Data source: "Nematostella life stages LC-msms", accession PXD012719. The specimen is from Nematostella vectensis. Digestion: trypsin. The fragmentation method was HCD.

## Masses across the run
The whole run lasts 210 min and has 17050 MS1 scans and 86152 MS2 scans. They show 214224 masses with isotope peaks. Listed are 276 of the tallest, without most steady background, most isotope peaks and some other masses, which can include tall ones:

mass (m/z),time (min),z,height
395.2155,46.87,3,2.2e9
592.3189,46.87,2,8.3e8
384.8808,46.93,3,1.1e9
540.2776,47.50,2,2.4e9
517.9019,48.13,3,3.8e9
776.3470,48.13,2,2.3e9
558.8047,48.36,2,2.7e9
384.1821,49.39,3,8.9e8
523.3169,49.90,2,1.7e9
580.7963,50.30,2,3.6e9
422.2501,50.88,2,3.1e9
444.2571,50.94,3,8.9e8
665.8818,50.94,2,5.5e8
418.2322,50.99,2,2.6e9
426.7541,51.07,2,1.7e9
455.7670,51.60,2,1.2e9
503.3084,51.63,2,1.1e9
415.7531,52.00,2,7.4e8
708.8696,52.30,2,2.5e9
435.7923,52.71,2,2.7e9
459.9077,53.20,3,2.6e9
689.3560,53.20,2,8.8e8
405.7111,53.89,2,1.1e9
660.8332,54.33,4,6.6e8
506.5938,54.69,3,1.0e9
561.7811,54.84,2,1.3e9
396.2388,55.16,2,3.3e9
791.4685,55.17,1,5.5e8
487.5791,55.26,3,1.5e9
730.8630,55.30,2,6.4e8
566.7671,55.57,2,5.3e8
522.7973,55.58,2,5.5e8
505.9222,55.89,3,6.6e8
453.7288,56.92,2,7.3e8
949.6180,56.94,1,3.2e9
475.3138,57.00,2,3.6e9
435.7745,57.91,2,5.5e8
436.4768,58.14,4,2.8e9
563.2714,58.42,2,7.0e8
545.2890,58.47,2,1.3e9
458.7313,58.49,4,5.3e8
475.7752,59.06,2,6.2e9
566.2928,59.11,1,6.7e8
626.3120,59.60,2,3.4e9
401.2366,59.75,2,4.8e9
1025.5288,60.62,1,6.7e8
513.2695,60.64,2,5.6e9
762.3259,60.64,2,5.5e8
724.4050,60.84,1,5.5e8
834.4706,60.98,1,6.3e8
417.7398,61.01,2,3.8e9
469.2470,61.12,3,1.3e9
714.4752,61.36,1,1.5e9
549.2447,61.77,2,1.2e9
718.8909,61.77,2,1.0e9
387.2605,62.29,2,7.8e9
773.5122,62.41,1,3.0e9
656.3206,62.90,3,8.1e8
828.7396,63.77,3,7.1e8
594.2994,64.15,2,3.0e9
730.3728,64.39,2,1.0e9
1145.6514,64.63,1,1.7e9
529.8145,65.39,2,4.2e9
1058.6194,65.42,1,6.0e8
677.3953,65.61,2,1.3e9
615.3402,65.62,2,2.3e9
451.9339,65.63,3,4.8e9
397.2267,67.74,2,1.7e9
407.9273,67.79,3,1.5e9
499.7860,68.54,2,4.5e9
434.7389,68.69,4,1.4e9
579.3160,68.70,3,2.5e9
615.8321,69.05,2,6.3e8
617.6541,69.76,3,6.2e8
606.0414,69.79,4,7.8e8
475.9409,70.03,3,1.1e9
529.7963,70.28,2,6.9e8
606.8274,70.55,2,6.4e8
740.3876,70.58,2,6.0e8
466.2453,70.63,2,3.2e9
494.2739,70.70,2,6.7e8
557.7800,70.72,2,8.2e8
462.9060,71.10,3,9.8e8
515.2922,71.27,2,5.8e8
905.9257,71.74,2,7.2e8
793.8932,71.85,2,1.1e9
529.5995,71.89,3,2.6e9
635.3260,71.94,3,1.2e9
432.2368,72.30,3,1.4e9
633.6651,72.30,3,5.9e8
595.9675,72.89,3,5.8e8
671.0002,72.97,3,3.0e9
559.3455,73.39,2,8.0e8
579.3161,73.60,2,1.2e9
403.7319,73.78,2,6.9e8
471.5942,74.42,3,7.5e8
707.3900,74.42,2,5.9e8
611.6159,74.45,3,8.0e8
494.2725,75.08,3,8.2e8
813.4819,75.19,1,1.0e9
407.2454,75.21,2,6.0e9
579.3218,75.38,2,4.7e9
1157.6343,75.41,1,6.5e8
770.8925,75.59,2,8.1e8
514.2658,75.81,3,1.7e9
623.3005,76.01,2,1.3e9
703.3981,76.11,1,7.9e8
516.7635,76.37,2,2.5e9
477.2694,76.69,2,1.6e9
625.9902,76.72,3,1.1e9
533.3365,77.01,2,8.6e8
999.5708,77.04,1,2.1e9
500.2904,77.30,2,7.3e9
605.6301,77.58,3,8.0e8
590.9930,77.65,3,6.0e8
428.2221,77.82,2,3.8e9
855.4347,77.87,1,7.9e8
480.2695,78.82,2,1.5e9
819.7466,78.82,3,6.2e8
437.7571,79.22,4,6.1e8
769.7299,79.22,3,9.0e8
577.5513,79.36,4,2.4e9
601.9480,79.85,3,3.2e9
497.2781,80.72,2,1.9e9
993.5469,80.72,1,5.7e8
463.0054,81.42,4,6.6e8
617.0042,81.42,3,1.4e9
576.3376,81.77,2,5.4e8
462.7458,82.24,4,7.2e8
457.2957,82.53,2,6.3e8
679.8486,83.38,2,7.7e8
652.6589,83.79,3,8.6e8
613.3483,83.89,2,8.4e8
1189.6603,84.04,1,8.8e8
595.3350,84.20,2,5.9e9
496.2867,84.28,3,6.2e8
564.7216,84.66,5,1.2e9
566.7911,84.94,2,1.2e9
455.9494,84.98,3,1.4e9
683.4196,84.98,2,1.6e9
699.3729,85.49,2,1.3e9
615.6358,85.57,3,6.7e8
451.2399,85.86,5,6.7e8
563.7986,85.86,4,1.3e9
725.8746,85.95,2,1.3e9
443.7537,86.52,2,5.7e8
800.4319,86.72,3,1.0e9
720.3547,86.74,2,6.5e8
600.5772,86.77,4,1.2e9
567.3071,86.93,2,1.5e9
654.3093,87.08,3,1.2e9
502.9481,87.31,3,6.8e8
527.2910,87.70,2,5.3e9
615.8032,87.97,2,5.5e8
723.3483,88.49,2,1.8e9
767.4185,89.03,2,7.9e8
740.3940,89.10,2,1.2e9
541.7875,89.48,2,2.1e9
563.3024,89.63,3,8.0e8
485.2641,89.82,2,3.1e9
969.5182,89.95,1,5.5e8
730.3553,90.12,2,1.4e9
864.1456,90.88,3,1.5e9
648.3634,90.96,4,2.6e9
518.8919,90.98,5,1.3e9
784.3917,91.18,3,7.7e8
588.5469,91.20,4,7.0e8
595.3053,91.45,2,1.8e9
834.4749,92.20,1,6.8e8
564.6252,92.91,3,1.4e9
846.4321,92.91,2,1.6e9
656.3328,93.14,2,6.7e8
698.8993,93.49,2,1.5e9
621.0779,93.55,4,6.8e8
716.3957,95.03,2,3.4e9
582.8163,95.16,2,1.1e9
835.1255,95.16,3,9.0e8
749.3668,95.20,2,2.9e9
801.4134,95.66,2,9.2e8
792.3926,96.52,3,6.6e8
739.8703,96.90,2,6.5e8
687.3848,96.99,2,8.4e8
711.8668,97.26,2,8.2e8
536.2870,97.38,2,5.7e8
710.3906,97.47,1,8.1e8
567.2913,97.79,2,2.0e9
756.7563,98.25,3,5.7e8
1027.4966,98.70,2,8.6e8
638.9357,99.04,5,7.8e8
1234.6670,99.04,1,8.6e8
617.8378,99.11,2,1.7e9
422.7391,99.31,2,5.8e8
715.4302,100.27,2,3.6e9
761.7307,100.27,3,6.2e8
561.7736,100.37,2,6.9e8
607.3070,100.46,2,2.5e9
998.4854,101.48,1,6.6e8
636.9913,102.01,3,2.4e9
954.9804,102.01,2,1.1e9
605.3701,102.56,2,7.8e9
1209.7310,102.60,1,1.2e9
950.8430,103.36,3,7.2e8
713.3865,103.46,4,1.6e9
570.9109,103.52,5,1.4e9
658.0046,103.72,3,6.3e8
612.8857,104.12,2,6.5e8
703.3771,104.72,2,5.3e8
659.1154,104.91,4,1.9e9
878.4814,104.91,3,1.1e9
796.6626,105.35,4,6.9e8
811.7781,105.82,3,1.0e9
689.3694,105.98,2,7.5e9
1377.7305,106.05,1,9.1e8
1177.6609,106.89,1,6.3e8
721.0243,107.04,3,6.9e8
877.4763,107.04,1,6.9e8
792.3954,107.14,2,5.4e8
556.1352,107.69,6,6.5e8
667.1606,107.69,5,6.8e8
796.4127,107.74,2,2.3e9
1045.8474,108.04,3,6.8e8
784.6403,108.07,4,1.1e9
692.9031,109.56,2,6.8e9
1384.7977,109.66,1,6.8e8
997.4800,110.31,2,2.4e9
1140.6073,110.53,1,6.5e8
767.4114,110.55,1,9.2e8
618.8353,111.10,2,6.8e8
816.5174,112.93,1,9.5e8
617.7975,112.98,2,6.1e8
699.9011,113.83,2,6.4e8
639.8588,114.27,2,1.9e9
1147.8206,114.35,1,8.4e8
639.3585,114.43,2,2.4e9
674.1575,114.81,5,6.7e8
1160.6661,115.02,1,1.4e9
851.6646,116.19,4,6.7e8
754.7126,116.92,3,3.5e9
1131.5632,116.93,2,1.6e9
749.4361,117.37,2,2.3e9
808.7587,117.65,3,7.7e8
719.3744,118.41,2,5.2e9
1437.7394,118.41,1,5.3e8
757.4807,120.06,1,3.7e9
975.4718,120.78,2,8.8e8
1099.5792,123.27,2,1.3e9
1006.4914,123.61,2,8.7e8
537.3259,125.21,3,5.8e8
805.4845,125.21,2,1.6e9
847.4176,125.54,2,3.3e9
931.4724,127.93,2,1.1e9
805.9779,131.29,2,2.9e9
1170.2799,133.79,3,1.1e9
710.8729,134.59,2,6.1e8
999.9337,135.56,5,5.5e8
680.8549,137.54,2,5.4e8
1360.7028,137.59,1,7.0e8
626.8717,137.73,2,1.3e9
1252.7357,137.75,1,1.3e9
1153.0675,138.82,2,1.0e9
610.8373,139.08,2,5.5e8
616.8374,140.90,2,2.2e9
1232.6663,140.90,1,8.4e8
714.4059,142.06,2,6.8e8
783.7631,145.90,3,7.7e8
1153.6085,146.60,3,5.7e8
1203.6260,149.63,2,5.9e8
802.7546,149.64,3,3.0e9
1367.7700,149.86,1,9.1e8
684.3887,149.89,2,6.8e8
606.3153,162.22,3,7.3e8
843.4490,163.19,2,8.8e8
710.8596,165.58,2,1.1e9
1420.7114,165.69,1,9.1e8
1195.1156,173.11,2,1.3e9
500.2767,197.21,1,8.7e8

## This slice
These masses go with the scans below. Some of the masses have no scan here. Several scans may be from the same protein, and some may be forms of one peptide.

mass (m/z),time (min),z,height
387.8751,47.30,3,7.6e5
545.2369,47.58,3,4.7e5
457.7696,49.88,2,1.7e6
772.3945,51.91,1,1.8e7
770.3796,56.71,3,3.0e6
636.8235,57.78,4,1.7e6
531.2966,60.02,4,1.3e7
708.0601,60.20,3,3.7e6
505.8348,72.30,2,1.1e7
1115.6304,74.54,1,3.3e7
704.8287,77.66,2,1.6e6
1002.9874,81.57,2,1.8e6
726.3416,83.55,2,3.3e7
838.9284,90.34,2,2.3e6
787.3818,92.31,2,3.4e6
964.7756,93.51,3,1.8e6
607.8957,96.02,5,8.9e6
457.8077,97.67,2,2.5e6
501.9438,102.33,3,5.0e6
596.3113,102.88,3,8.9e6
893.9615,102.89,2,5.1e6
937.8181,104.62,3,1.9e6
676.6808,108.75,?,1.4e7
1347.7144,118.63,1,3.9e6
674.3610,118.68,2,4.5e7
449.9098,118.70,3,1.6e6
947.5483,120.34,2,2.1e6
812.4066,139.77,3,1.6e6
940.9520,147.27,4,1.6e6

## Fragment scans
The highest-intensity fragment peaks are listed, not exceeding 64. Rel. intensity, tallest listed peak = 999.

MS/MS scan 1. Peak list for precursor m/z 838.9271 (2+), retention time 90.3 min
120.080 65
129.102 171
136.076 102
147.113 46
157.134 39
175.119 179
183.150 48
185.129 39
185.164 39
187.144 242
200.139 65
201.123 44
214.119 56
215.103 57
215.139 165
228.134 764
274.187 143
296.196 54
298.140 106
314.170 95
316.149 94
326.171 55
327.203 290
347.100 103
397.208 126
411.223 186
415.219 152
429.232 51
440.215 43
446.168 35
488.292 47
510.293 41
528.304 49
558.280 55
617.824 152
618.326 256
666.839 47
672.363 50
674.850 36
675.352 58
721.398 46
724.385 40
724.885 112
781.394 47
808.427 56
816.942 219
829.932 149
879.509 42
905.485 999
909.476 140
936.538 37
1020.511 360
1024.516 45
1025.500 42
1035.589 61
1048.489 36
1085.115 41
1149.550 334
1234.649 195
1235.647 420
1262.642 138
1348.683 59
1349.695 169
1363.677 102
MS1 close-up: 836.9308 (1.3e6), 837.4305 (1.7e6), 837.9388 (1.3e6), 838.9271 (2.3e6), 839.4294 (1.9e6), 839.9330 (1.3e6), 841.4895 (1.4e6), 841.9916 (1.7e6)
Assignments: y1 +R 175.12, y6 721.40, y7 +S 808.43, y8 +P 905.49, y9 +D 1020.51, y10 +E 1149.55, y11 +L 1262.64, y12 +T 1363.68, b2 +VD 215.10, b3 +V 314.17, b4 +T 415.22, b5 +L 528.30, b4-H2O 397.21, b5-H2O 510.29, parent-H2O++ 829.93, internal DVT-H2O 298.14, internal DVT 316.15, internal NVI 327.20, internal DVTL 429.23, immonium Y 136.08
Match: VDVTLEDPSGNVIYR (99%)

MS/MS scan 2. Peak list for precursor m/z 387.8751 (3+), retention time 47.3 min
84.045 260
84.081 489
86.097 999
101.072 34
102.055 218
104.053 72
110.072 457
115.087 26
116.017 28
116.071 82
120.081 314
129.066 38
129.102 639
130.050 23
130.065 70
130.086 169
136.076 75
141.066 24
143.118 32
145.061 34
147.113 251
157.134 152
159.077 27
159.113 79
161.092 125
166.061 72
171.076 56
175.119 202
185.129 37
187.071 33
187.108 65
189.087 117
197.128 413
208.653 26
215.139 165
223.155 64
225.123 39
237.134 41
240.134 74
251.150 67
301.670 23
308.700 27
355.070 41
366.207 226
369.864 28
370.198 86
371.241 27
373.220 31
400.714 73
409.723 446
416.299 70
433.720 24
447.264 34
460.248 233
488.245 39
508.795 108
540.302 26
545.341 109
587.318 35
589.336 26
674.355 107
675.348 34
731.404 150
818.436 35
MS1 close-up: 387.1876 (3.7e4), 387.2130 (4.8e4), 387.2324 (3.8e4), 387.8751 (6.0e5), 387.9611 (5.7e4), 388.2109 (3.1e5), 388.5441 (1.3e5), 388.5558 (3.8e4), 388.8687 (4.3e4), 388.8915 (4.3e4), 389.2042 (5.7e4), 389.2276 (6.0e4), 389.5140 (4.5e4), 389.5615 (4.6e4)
Assignments: y1 +K 147.11, y3 +LR 416.30, y3++ 208.65, y4 +E 545.34, y6 +GE 731.40, y6++ 366.21, y7 +S 818.44, y7++ 409.72, y8++ +T 460.25, y1-H2O 129.10, y1-NH3 130.09, y7-H2O++ 400.71, b2-H2O 225.12, a1 102.06, a2 215.14, immonium E-H2O 84.05, immonium K-NH3 84.08, immonium L/I 86.10
Match: ELTSGEELRK (99%)

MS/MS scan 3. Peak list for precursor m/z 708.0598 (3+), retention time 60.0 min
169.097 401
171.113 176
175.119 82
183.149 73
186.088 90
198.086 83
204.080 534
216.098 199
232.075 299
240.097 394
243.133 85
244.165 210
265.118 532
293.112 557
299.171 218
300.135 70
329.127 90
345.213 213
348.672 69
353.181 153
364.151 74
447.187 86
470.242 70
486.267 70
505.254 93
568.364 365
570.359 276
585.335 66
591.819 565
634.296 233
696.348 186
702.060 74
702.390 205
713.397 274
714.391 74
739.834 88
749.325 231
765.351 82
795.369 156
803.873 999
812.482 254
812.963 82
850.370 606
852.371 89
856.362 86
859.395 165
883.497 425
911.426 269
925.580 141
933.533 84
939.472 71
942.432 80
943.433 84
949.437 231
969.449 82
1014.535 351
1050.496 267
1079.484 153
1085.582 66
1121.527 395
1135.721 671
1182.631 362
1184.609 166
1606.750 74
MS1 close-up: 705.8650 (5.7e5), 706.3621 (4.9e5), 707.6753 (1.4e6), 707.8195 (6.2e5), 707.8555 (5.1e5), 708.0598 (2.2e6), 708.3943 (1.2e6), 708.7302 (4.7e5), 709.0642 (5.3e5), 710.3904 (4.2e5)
Assignments: y3 +PTK 345.21, y5 +PK 570.36, y8 +LNK 925.58, y10 +PI 1135.72, y10++ 568.36, y16++ 933.53, b2-NH3 240.10, b3-NH3 353.18, b7-H2O 856.36, b8-H2O 969.45, parent-H2O+++ 702.06, parent-NH3+++ 702.39
Match: QQLENTC[+57.0215]LPILNKPKPTK (90%)

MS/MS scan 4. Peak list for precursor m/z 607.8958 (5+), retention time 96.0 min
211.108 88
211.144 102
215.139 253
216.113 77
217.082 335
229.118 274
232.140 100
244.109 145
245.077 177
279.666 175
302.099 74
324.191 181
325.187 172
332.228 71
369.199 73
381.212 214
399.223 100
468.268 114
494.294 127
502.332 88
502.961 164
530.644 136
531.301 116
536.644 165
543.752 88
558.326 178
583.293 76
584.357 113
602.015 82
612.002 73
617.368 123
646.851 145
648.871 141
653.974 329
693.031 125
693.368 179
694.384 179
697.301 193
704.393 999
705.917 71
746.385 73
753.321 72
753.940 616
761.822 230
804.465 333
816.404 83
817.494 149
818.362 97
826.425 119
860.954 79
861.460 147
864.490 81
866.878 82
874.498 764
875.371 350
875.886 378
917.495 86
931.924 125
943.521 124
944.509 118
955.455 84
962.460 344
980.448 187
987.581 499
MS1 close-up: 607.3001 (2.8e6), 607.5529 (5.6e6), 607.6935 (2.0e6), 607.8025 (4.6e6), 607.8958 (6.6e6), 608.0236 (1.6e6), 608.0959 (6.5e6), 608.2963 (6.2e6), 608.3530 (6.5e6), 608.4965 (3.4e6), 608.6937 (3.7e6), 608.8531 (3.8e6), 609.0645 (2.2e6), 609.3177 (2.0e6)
Assignments: y2 +GR 232.14, y3 +H 369.20, y4 +V 468.27, y5 +D 583.29, y7 +DK 826.43, y8 +E 955.46, y9++ +M 543.75, y11++ +C[+57.0215]F 697.30, y12++ +E 761.82, y13++ +I 818.36, y15++ +IN 931.92, y16++ +P 980.45, y16+++ 653.97, b5 531.30, b7 +NT 746.39, b9 +SE 962.46, y6-H2O 693.37, y14-NH3++ 866.88, internal PIN 325.19
Match: KLMSANTSEIPINIEC[+57.0215]FMEDKDVHGR as its M+1 isotope (99%)

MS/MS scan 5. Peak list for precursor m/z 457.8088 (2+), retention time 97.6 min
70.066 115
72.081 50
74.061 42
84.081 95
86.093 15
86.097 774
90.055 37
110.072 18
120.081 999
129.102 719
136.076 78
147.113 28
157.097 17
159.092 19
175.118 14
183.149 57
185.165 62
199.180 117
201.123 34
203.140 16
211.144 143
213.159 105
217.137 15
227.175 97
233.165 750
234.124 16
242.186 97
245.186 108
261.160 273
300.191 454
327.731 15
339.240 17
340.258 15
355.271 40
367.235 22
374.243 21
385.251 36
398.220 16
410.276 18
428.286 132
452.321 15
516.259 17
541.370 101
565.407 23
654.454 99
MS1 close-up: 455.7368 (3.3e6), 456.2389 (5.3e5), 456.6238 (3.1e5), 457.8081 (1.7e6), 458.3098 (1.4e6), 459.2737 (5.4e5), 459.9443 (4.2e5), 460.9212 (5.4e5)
Assignments: y1 +A 90.06, y2 +L 203.14, y3 +P 300.19, y4 +K 428.29, y5 +L 541.37, y6 +I 654.45, y6++ 327.73, b2 +FL 261.16, b3 +I 374.24, y4-H2O 410.28, a2 233.17, internal PL-CO 183.15, internal LI-CO 199.18, internal PL 211.14, internal LI 227.18, internal LK 242.19, internal LKP 339.24, internal LIL 340.26, internal ILK 355.27, internal ILKP 452.32, immonium P 70.07, immonium K-NH3 84.08, immonium L/I 86.10, immonium F 120.08
Match: FLILKPLA (90%)

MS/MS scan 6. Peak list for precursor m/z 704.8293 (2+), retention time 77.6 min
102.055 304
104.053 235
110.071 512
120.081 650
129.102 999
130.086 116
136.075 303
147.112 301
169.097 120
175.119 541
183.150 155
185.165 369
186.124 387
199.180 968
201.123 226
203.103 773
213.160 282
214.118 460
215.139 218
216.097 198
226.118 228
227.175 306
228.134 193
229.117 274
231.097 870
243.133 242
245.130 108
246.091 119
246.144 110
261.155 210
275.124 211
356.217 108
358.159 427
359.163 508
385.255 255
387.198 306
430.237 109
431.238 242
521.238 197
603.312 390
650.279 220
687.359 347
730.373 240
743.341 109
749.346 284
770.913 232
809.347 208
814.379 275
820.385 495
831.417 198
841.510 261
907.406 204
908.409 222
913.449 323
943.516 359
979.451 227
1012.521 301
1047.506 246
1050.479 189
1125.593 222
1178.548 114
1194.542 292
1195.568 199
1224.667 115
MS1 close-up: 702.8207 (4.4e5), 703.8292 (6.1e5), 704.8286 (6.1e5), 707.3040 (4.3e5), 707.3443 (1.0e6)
Assignments: y1 +K 147.11, y2 +N 261.16, y4 +ME 521.24, y5 +E 650.28, y6 +V 749.35, y7 +A 820.39, y9 +NL 1047.51, y10 +M 1178.55, b2 +TE 231.10, y1-H2O 129.10, y1-NH3 130.09, a2 203.10, immonium E 102.06, immonium M 104.05
Match: TEMNLAVEMENK (99%)
Likely interfering peptide: LIEVLKTKQDLTTEDIPR (3+, m/z 704.74): y1 175.12, b2 227.18, b3 356.22, y3 385.26, y6 730.37, y7 831.42

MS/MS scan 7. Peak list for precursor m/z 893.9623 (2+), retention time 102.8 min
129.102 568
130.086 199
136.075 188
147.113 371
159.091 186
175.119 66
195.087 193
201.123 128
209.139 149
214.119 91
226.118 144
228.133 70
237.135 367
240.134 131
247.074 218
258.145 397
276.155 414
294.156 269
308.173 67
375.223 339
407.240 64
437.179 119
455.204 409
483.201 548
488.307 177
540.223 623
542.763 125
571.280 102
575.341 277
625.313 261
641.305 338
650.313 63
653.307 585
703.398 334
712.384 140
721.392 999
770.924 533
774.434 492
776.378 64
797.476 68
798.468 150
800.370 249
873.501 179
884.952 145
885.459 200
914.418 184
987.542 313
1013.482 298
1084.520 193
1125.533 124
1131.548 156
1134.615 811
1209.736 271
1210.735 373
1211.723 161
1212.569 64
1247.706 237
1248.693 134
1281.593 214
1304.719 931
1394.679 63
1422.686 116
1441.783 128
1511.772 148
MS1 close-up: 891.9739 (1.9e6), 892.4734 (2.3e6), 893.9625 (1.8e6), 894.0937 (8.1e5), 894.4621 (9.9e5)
Assignments: y1 +K 147.11, y2 +E 276.16, y3 +V 375.22, y4 +L 488.31, y5 +S 575.34, y7 +GA 703.40, y8 +A 774.43, y9 +V 873.50, y10 +N 987.54, y11 +F 1134.62, y12 +I 1247.71, y13 +G 1304.72, y14 +H 1441.78, y14++ 721.39, y15++ +V 770.92, b2 +MD 247.07, b4 +VH 483.20, b5 +G 540.22, b6 +I 653.31, b7 +F 800.37, b8 +N 914.42, b9 +V 1013.48, b10 +A 1084.52, b10++ 542.76, b11++ +G 571.28, b12 +A 1212.57, b13++ +S 650.31, b15 +LV 1511.77, y1-H2O 129.10, y1-NH3 130.09, y2-H2O 258.15, y14-H2O++ 712.38, b13-H2O 1281.59, b13-H2O++ 641.31, b14-H2O 1394.68, a4 455.20, a6 625.31, parent-H2O++ 884.95, parent-NH3++ 885.46, internal HG 195.09, internal SL 201.12, internal VH-CO 209.14, internal NV 214.12, internal VAG 228.13, internal VH 237.14, internal VHG 294.16, internal HGI 308.17, internal VHGI 407.24
Match: MDVHGIFNVAGASLVEK (99%)

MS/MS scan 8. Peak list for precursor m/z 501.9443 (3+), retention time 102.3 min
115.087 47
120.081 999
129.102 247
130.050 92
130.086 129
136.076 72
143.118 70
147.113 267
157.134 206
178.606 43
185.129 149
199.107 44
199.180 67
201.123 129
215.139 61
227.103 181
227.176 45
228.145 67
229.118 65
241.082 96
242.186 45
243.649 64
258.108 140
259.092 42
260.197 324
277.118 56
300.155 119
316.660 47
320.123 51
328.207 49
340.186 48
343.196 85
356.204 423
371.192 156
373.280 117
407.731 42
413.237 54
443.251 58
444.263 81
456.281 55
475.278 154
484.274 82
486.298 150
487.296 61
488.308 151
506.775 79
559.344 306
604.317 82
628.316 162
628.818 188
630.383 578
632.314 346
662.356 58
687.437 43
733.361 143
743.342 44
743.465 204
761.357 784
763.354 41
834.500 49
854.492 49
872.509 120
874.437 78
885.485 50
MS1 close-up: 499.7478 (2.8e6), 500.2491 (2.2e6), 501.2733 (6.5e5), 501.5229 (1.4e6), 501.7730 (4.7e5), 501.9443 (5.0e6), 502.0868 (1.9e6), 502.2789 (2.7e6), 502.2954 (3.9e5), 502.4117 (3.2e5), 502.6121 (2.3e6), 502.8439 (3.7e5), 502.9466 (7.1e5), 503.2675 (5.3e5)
Assignments: y1 +K 147.11, y2 +L 260.20, y3 +L 373.28, y4 +D 488.31, y5 +A 559.34, y6 +A 630.38, y7 +L 743.47, y8 +E 872.51, b2 +RA 228.15, b3 +Q 356.20, b3++ 178.61, b5 +FE 632.31, b5++ 316.66, b6 +E 761.36, b7 +L 874.44, y1-H2O 129.10, y1-NH3 130.09, y2-H2O 242.19, y8-H2O 854.49, b6-H2O 743.34, a3 328.21, a5 604.32, a6 733.36, internal LA-CO 157.13, internal LA 185.13, internal LL-CO 199.18, internal DL-CO 201.12, internal LL 227.18, internal DL 229.12, internal EE-H2O 241.08, internal AAD 258.11, internal EE 259.09, internal FE 277.12, internal ADL 300.16, internal LAAD 371.19, internal ADLL 413.24, immonium F 120.08
Match: RAQFEELAADLLK (99%)

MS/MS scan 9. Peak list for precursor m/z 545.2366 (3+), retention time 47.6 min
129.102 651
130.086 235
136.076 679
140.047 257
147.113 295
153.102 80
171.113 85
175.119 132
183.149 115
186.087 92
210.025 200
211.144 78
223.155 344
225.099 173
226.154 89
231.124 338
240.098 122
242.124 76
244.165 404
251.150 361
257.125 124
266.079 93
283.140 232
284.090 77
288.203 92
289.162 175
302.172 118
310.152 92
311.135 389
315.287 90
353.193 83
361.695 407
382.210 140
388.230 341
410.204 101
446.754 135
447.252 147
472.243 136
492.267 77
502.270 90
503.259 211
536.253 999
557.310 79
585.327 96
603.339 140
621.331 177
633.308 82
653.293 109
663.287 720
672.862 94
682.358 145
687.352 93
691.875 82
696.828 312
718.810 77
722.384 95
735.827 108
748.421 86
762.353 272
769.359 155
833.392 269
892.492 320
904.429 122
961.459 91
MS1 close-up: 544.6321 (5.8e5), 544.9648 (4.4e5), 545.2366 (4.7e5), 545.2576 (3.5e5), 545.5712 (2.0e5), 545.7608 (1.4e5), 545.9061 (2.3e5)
Assignments: y1 +K 147.11, y2 +P 244.17, y7 833.39, y12++ 735.83, y1-H2O 129.10, y1-NH3 130.09, y2-H2O 226.15, immonium Y 136.08
Match: YGYKEC[+57.0215]QC[+57.0215]TAEPK (90%)

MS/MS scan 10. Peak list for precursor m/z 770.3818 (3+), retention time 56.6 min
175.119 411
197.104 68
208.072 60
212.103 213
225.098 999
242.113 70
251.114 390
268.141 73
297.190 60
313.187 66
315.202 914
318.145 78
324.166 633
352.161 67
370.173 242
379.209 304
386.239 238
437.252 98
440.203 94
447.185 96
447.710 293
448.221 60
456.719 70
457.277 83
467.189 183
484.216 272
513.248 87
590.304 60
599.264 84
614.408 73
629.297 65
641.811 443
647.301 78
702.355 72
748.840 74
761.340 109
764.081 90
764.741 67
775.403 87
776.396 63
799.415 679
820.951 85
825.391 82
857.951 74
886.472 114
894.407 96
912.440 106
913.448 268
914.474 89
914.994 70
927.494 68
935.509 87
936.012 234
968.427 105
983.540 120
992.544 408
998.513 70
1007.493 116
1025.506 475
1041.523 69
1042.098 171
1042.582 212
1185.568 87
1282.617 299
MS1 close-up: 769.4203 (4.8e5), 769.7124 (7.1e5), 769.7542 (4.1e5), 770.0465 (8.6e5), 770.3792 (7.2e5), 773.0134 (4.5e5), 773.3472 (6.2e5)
Assignments: none
Match: unidentified

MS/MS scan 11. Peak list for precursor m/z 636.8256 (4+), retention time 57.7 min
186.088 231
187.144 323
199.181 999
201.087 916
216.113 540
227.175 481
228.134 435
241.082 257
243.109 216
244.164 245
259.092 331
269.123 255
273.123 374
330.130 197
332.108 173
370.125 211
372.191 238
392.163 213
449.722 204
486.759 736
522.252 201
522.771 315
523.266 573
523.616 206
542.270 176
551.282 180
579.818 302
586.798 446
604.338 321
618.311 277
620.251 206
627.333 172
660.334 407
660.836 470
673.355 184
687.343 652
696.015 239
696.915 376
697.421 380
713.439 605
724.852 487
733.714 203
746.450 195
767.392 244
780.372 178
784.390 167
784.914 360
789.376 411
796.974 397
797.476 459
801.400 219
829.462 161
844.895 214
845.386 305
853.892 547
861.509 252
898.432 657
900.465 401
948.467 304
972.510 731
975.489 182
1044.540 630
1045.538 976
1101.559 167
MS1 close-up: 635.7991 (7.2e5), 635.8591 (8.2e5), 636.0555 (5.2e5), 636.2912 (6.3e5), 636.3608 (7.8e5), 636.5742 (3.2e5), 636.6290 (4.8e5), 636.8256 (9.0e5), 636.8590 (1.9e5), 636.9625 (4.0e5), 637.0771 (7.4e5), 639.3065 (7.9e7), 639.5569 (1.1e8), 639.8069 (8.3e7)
Assignments: none
Match: no reliable match

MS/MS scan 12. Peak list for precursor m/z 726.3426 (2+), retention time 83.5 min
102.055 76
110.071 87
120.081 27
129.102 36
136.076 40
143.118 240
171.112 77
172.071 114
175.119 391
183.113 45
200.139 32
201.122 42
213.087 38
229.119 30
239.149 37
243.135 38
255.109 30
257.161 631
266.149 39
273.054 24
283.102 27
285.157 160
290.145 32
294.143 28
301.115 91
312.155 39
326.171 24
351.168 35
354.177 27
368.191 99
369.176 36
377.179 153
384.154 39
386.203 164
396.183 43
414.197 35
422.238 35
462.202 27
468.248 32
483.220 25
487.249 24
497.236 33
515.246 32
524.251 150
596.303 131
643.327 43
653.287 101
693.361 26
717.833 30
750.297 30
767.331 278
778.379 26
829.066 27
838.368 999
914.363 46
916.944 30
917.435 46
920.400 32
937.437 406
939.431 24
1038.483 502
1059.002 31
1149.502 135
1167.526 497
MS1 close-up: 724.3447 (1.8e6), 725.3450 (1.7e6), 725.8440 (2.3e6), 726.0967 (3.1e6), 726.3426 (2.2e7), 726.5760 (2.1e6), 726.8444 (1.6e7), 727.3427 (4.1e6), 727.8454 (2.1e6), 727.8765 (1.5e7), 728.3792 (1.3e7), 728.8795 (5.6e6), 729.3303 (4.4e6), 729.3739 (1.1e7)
Assignments: y1 +R 175.12, y2 +D 290.15, y3 +S 377.18, y4 +F 524.25, y5 +E 653.29, y6 +N 767.33, y7 +A 838.37, y8 +V 937.44, y9 +T 1038.48, y10 +E 1167.53, b3 +GGG 172.07, b4 +I 285.16, b5 +E 414.20, b6 +T 515.25, b5-H2O 396.18, b6-H2O 497.24, b7-H2O 596.30, a4 257.16, a5 386.20, a6 487.25, parent-NH3++ 717.83, internal GI-CO 143.12, internal GI 171.11, internal TV-H2O 183.11, internal TV 201.12, internal IE 243.14, internal ANEF 462.20, immonium E 102.06, immonium F 120.08
Match: GGGIETVANEFSDR (99%)

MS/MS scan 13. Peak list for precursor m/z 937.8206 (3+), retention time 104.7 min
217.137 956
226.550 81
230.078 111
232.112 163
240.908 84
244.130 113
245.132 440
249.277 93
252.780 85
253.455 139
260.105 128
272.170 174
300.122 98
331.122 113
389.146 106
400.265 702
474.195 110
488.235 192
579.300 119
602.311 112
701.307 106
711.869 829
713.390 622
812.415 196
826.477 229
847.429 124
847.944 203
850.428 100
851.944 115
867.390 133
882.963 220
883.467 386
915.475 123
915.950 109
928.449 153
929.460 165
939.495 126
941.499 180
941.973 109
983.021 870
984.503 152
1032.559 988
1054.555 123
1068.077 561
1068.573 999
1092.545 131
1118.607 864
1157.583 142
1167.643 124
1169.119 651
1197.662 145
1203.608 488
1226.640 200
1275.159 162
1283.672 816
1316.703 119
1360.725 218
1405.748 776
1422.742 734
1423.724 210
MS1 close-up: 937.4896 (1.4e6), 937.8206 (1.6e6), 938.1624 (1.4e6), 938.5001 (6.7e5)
Assignments: y2 +PR 272.17, y3 +K 400.27, y6 +PTD 713.39, y7 +L 826.48, y8 +D 941.50, y10 +KQ 1197.66, y11 +Y 1360.73, y15++ 882.96, y16++ +L 939.50, y17++ +S 983.02, y18++ +V 1032.56, y19++ +A 1068.08, y20++ +T 1118.61, y21++ +T 1169.12, y22++ +D 1226.64, y23++ +N 1283.67, b2 +LM 245.13, b4 +ND 474.20, y23-NH3++ 1275.16, a2 217.14, internal ND 230.08, internal DK 244.13, internal NDT 331.12, y15++ iso1 883.47, y19++ iso1 1068.57
Match: LMNDTTAVSLAYGIYKQDLPTDKPR as its M+1 isotope (99%)

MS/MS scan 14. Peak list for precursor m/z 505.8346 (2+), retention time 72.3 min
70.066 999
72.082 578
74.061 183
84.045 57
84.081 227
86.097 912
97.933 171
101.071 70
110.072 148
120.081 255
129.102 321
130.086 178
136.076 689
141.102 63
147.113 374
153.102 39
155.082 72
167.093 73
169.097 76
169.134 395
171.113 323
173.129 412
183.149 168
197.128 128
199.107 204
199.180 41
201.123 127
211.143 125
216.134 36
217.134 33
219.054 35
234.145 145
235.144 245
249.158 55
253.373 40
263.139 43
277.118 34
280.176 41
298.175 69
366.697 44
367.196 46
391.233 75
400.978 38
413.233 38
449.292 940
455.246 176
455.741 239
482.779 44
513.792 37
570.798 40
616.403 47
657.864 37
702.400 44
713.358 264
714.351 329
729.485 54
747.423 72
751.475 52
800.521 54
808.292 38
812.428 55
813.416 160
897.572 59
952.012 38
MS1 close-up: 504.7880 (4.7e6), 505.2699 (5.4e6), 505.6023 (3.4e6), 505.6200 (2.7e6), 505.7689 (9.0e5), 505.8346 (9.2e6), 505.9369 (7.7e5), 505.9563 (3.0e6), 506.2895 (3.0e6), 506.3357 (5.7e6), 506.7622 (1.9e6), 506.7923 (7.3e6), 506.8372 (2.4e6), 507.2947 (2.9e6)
Assignments: y1 +K 147.11, y5 616.40, y6 +I 729.49, y7 +A 800.52, y8 +P 897.57, y8++ 449.29, b2 +IP 211.14, b7 751.48, y1-H2O 129.10, y1-NH3 130.09, a2 183.15, immonium P 70.07, immonium K-NH3 84.08, immonium L/I 86.10
Match: IPAIKDIIK (99%)

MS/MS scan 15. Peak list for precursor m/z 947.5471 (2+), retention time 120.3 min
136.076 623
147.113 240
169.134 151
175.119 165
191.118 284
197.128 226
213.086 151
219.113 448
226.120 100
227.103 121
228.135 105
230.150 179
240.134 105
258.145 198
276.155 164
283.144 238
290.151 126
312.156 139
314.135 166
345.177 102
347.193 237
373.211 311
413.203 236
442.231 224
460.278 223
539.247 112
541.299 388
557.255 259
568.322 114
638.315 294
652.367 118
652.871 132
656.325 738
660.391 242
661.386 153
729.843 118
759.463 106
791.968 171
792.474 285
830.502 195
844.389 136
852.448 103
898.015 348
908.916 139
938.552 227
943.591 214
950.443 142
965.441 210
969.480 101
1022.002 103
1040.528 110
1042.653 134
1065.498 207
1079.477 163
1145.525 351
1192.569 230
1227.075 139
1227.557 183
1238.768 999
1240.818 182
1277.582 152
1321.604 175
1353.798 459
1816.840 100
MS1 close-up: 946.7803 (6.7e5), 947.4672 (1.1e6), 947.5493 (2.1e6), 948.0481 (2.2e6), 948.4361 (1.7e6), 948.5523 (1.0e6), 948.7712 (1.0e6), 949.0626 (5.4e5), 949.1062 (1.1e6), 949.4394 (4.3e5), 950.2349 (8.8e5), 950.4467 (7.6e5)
Assignments: y1 +K 147.11, y2 +E 276.16, y3 +A 347.19, y4 +L 460.28, y6 +SI 660.39, y7 +V 759.46, y8 +A 830.50, y9 +L 943.59, y10 +V 1042.65, y12 +PV 1238.77, y13 +D 1353.80, y15++ +TK 791.97, y17++ +PD 898.02, b2 +VP 197.13, b3 +D 312.16, b4 +T 413.20, b5 +K 541.30, b6 +D 656.33, b8 +PV 852.45, b11++ +VLA 568.32, y2-H2O 258.15, b6-H2O 638.32, b13-H2O++ 652.37, a2 169.13, parent-H2O++ 938.55, internal PD 213.09, internal TK 230.15, internal PDT 314.14, internal DTK 345.18, internal PDTK 442.23, internal PDTKD 557.26, b13-H2O++ iso1 652.87, y15++ iso1 792.47
Match: VPDTKDPVVLAVSILAEK (99%)

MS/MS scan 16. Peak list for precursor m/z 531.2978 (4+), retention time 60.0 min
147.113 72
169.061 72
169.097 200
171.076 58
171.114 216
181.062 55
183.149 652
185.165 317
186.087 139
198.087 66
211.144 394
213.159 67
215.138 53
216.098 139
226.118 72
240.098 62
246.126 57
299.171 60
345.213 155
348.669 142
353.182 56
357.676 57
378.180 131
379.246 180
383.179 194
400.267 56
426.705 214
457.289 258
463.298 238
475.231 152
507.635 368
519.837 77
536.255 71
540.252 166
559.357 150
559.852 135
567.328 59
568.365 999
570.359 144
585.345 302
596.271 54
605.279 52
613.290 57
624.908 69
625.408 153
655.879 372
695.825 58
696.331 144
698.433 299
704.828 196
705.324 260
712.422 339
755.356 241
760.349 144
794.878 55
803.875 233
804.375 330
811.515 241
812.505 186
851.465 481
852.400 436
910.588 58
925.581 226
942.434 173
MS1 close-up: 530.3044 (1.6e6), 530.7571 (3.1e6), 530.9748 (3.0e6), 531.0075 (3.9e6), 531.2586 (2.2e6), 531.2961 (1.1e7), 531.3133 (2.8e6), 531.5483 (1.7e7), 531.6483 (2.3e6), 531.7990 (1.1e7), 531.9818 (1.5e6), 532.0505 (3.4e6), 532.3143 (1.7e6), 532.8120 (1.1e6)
The same neutral mass as scan 3, in a different charge state and at about the same time. Recurring here: scan 3's y3, y5, y8 and y10++.
Assignments: y1 +K 147.11, y3 +PT 345.21, y5 +PK 570.36, y7 +NK 812.51, y8 +L 925.58, y8++ 463.30, y9++ +I 519.84, y10++ +P 568.37, y10+++ 379.25, y11++ +L 624.91, b5 613.29, y10-H2O++ 559.36, y10-NH3++ 559.85, b2-NH3 240.10, b3-NH3 353.18, b5-NH3 596.27, b6-H2O 696.33
Match: QQLENTC[+57.0215]LPILNKPKPTK (99%)

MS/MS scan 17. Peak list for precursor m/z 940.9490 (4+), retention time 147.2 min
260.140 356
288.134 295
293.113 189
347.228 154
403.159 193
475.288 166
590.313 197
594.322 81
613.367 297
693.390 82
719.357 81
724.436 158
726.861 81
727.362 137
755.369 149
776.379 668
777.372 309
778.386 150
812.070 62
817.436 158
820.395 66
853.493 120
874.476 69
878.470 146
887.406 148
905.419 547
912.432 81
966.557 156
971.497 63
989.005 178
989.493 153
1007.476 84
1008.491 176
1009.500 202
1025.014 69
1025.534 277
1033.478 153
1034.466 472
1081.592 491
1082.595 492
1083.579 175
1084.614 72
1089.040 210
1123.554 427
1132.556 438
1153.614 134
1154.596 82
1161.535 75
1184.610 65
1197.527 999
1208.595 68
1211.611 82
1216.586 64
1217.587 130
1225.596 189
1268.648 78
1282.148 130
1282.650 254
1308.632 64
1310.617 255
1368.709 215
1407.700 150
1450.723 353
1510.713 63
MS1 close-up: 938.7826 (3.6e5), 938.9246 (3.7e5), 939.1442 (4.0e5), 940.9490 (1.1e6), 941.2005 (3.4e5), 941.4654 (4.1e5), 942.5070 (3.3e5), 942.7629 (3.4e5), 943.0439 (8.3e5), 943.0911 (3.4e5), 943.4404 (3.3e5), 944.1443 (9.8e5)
Assignments: y3 +SIK 347.23, y4 +Q 475.29, y5 +D 590.31, y6 +E 719.36, y7 +G 776.38, y8 +E 905.42, y9 +E 1034.47, y10 +Y 1197.53, y11 +I 1310.62, b8 1033.48, b9 +K 1161.54, b10 +F 1308.63, b11 +V 1407.70, b13++ +LL 817.44, b16++ +LDD 989.01, b18++ +AE 1089.04, b19++ +S 1132.56, b19+++ 755.37, b20++ +W 1225.60, b21++ +I 1282.15, y8-H2O 887.41, y21-H2O++ 1217.59, b19-H2O++ 1123.55, b20-H2O++ 1216.59, internal YE 293.11, internal ESW 403.16, b21++ iso1 1282.65
Match: FIEEQDRDKFVLLLDDAESWIYEEGEDQSIK as its M+1 isotope (99%)

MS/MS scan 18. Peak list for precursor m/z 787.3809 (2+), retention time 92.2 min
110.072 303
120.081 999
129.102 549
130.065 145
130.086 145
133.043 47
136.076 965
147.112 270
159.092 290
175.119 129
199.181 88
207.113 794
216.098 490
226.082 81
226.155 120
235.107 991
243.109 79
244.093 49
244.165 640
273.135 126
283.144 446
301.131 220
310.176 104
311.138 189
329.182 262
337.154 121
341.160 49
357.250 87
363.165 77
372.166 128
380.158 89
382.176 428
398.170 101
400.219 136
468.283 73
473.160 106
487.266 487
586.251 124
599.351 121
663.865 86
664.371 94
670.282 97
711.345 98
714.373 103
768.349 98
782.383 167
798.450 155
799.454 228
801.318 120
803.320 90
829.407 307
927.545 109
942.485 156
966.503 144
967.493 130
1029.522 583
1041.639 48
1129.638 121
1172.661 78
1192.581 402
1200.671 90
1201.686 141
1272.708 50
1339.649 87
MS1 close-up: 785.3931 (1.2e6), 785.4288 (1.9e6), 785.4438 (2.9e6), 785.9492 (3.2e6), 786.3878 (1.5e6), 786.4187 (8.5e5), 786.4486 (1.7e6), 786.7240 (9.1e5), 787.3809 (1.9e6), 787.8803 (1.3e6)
Assignments: y1 +K 147.11, y2 +P 244.17, y3 +L 357.25, y5 +NQ 599.35, y6 +D 714.37, y7 +D 829.41, y8 +I 942.49, y9 +S 1029.52, y10 +Y 1192.58, y11 +F 1339.65, b2 +AY 235.11, b3 +F 382.18, y1-H2O 129.10, y1-NH3 130.09, y2-H2O 226.16, y4-NH3 468.28, a2 207.11, internal NQ 243.11, internal YF-CO 283.14, internal YF 311.14, internal FYS-H2O 380.16, internal FYS 398.17, internal DDNQ 473.16, immonium F 120.08, immonium Y 136.08
Match: AYFYSIDDNQLPK (99%)

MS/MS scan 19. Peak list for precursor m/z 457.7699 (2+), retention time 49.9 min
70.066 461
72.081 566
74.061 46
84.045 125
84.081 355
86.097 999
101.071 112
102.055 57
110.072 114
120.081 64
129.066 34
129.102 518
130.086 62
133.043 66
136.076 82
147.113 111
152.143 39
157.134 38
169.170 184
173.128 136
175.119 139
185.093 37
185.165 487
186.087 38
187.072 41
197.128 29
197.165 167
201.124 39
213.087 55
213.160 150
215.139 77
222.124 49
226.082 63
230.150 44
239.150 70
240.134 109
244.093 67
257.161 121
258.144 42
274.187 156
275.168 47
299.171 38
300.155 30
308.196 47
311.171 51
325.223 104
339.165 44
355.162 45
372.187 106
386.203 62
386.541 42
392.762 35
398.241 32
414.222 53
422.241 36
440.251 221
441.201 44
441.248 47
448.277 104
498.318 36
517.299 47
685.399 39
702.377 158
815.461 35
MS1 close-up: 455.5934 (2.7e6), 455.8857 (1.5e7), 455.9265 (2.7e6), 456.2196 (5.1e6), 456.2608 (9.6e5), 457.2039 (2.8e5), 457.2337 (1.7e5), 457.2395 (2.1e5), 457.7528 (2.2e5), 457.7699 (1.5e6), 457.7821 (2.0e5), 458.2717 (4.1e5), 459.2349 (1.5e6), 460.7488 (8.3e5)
Assignments: y1 +K 147.11, y2 +Q 275.17, y4 +IE 517.30, y6 +GQ 702.38, y7 +L 815.46, b2 +VL 213.16, b4 +GQ 398.24, y1-H2O 129.10, y1-NH3 130.09, y2-H2O 257.16, y2-NH3 258.14, y3-H2O 386.20, a2 185.17, internal LGQ 299.17, immonium V 72.08, immonium E-H2O 84.05, immonium K-NH3 84.08, immonium L/I 86.10, immonium Q 101.07, immonium E 102.06
Match: VLGQIEQK (99%)

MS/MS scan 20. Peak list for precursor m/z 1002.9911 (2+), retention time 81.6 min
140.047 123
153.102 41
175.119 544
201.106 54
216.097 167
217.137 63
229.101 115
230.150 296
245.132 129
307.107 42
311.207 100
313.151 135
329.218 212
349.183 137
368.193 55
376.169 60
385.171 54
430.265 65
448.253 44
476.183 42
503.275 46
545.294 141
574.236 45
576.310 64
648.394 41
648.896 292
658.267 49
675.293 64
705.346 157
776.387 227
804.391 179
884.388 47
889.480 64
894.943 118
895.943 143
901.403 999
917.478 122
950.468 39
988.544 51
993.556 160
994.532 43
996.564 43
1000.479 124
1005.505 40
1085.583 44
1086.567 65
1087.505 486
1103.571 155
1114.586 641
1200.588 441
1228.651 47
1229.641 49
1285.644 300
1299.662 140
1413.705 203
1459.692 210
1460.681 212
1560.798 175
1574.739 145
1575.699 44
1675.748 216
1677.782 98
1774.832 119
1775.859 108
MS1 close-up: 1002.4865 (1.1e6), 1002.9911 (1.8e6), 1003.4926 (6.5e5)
Assignments: y1 +R 175.12, y7 901.40, y8 +V 1000.48, y9 +S 1087.51, y10 +I 1200.59, y11 +V 1299.66, y12 +C[+57.0215] 1459.69, y14 +TD 1675.75, y15 +V 1774.83, b2 +TK 230.15, b3 +V 329.22, b4 +T 430.27, b5 +D 545.29, b7 +C[+57.0215]V 804.39, b8 +I 917.48, b10 +SV 1103.57, b3-H2O 311.21, a8 889.48, internal VTDC[+57.0215] 476.18
Match: TKVTDC[+57.0215]VISVPSYYTDR as its M+1 isotope (99%)

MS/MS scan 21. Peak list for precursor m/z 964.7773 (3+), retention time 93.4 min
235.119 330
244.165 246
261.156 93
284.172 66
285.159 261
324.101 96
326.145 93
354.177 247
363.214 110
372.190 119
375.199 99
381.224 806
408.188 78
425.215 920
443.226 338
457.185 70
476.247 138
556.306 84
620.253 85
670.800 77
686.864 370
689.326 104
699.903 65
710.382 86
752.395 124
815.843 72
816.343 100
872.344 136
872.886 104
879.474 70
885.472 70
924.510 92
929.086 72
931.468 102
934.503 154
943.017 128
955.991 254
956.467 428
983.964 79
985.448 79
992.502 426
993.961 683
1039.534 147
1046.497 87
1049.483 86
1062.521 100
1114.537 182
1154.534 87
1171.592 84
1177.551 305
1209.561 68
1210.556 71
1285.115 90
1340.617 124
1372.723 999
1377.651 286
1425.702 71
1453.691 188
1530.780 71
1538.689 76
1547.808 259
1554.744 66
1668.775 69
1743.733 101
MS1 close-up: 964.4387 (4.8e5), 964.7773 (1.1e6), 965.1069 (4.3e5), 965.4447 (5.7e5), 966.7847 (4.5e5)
Assignments: y8 931.47, y9 +D 1046.50, y10 +Y 1209.56, y12 +PA 1377.65, y12++ 689.33, y21++ 1210.56
Match: SGNPNNPDQPSFAWPAYDAGSQHYLR as its M+3 isotope (55%)

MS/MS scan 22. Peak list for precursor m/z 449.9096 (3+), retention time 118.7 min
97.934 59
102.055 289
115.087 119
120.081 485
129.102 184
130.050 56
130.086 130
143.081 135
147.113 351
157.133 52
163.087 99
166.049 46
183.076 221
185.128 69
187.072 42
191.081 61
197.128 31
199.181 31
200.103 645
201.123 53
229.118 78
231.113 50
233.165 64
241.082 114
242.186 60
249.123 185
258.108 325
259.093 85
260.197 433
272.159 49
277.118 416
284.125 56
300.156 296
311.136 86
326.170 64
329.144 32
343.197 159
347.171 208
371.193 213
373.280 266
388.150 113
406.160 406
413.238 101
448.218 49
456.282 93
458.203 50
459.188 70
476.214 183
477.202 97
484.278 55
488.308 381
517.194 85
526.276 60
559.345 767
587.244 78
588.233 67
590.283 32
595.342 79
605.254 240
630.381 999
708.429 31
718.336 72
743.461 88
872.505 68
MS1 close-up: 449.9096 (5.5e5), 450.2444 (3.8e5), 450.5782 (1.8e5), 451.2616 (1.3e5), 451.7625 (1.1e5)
Relative to scan 8, this peptide measures about 156.10 Da lighter. Recurring here: scan 8's y1, y2, y3, y4, y5, y6, y7 and y8. Moved by the same mass: scan 8's b3 to 200.10 (b2 here), b5 to 476.21 (b4 here), b6 to 605.25 (b5 here), b7 to 718.34 (b6 here).
Assignments: y1 +K 147.11, y2 +L 260.20, y3 +L 373.28, y4 +D 488.31, y5 +A 559.35, y6 +A 630.38, y7 +L 743.46, y8 +E 872.51, b2 +AQ 200.10, b3 +F 347.17, b4 +E 476.21, b5 +E 605.25, b6 +L 718.34, y1-H2O 129.10, y1-NH3 130.09, y2-H2O 242.19, b2-NH3 183.08, b4-H2O 458.20, b4-NH3 459.19, b5-H2O 587.24, b5-NH3 588.23, a4 448.22, internal AA-CO 115.09, internal AA 143.08, internal LA-CO 157.13, internal LA 185.13, internal AD 187.07, internal DL-CO 201.12, internal DL 229.12, internal EE-H2O 241.08, internal FE-CO 249.12, internal AAD 258.11, internal EE 259.09, internal FE 277.12, internal ADL 300.16, internal LAAD 371.19, internal FEE-H2O 388.15, internal FEE 406.16, internal ADLL 413.24, immonium E 102.06, immonium F 120.08
Match: AQFEELAADLLK (99%)

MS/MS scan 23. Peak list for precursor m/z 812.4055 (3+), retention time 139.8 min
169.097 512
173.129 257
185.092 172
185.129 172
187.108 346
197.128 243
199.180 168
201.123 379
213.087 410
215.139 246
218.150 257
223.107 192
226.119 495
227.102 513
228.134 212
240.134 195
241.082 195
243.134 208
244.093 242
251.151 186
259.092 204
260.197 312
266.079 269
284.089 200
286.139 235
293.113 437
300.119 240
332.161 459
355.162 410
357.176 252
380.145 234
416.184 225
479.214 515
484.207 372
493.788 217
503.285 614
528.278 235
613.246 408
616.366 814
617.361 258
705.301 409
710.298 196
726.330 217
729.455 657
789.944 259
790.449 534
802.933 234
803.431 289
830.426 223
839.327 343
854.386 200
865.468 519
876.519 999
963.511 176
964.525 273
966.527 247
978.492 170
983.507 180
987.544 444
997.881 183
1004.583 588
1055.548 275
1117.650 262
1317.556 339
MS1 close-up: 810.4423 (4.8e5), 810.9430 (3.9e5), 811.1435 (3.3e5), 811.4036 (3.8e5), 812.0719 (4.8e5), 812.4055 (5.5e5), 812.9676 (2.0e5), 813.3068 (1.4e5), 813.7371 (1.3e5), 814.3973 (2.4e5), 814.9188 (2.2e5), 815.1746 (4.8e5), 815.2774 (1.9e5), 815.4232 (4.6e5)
Assignments: none
Match: unassigned

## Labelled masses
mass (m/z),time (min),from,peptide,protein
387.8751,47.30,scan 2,ELTSGEELRK,Thioredoxin domain-containing protein (A7S406)
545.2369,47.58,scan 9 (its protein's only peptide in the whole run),YGYKEC[+57.0215]QC[+57.0215]TAEPK,ADAM10 endopeptidase (A7S393) (rests on one peptide)
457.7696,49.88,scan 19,VLGQIEQK,Uncharacterized protein (A7RFJ9)
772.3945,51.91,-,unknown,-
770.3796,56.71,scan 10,unknown,-
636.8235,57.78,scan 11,unknown,-
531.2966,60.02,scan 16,QQLENTC[+57.0215]LPILNKPKPTK,Uncharacterized protein (A7RFJ9)
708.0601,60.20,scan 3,QQLENTC[+57.0215]LPILNKPKPTK,Uncharacterized protein (A7RFJ9)
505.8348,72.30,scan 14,IPAIKDIIK,Uncharacterized protein (A7RFJ9)
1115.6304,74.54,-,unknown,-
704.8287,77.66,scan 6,TEMNLAVEMENK,Uncharacterized protein (A7RFJ9)
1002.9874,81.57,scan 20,TKVTDC[+57.0215]VISVPSYYTDR as its M+1 isotope,Uncharacterized protein (A7RFJ9)
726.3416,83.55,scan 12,GGGIETVANEFSDR,Uncharacterized protein (A7RFJ9)
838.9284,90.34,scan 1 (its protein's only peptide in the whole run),VDVTLEDPSGNVIYR,GOLD domain-containing protein (A7RGJ6) (rests on one peptide)
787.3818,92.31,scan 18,AYFYSIDDNQLPK,Thioredoxin domain-containing protein (A7S406)
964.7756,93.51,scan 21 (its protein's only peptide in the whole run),SGNPNNPDQPSFAWPAYDAGSQHYLR as its M+3 isotope (uncertain),"Carboxylic ester hydrolase (A7RN08), if the peptide is right (rests on one peptide)"
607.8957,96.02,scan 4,KLMSANTSEIPINIEC[+57.0215]FMEDKDVHGR as its M+1 isotope,Uncharacterized protein (A7RFJ9)
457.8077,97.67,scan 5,FLILKPLA,CBS domain-containing protein (A7RXK5)
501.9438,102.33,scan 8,RAQFEELAADLLK,Uncharacterized protein (A7RFJ9)
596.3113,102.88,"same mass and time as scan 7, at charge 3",MDVHGIFNVAGASLVEK,Uncharacterized protein (A7RFJ9)
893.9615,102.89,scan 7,MDVHGIFNVAGASLVEK,Uncharacterized protein (A7RFJ9)
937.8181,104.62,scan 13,LMNDTTAVSLAYGIYKQDLPTDKPR as its M+1 isotope,Uncharacterized protein (A7RFJ9)
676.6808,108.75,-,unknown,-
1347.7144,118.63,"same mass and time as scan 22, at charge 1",AQFEELAADLLK,Uncharacterized protein (A7RFJ9)
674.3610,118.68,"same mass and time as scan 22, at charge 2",AQFEELAADLLK,Uncharacterized protein (A7RFJ9)
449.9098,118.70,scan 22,AQFEELAADLLK,Uncharacterized protein (A7RFJ9)
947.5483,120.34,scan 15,VPDTKDPVVLAVSILAEK,Uncharacterized protein (A7RFJ9)
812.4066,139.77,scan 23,unknown,-
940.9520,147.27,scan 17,FIEEQDRDKFVLLLDDAESWIYEEGEDQSIK as its M+1 isotope,Uncharacterized protein (A7RFJ9)

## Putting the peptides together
- Scans 2 and 18: 2 peptides of Thioredoxin domain-containing protein (NEMVEDRAFT_v1g242699, A7S406). These scans cover residues 133-142 and 178-190 of its 267 residues.
- Scans 3, 4, 6, 7, 8, 12, 13, 14, 15, 16, 17, 19, 20 and 22: 13 peptides of Uncharacterized protein (NEMVEDRAFT_v1g233881, A7RFJ9). These scans cover residues 20-33, 135-151, 170-194, 273-298, 301-313, 345-353, 482-498, 597-608, 644-674, 717-724 and 760-795 of its 843 residues.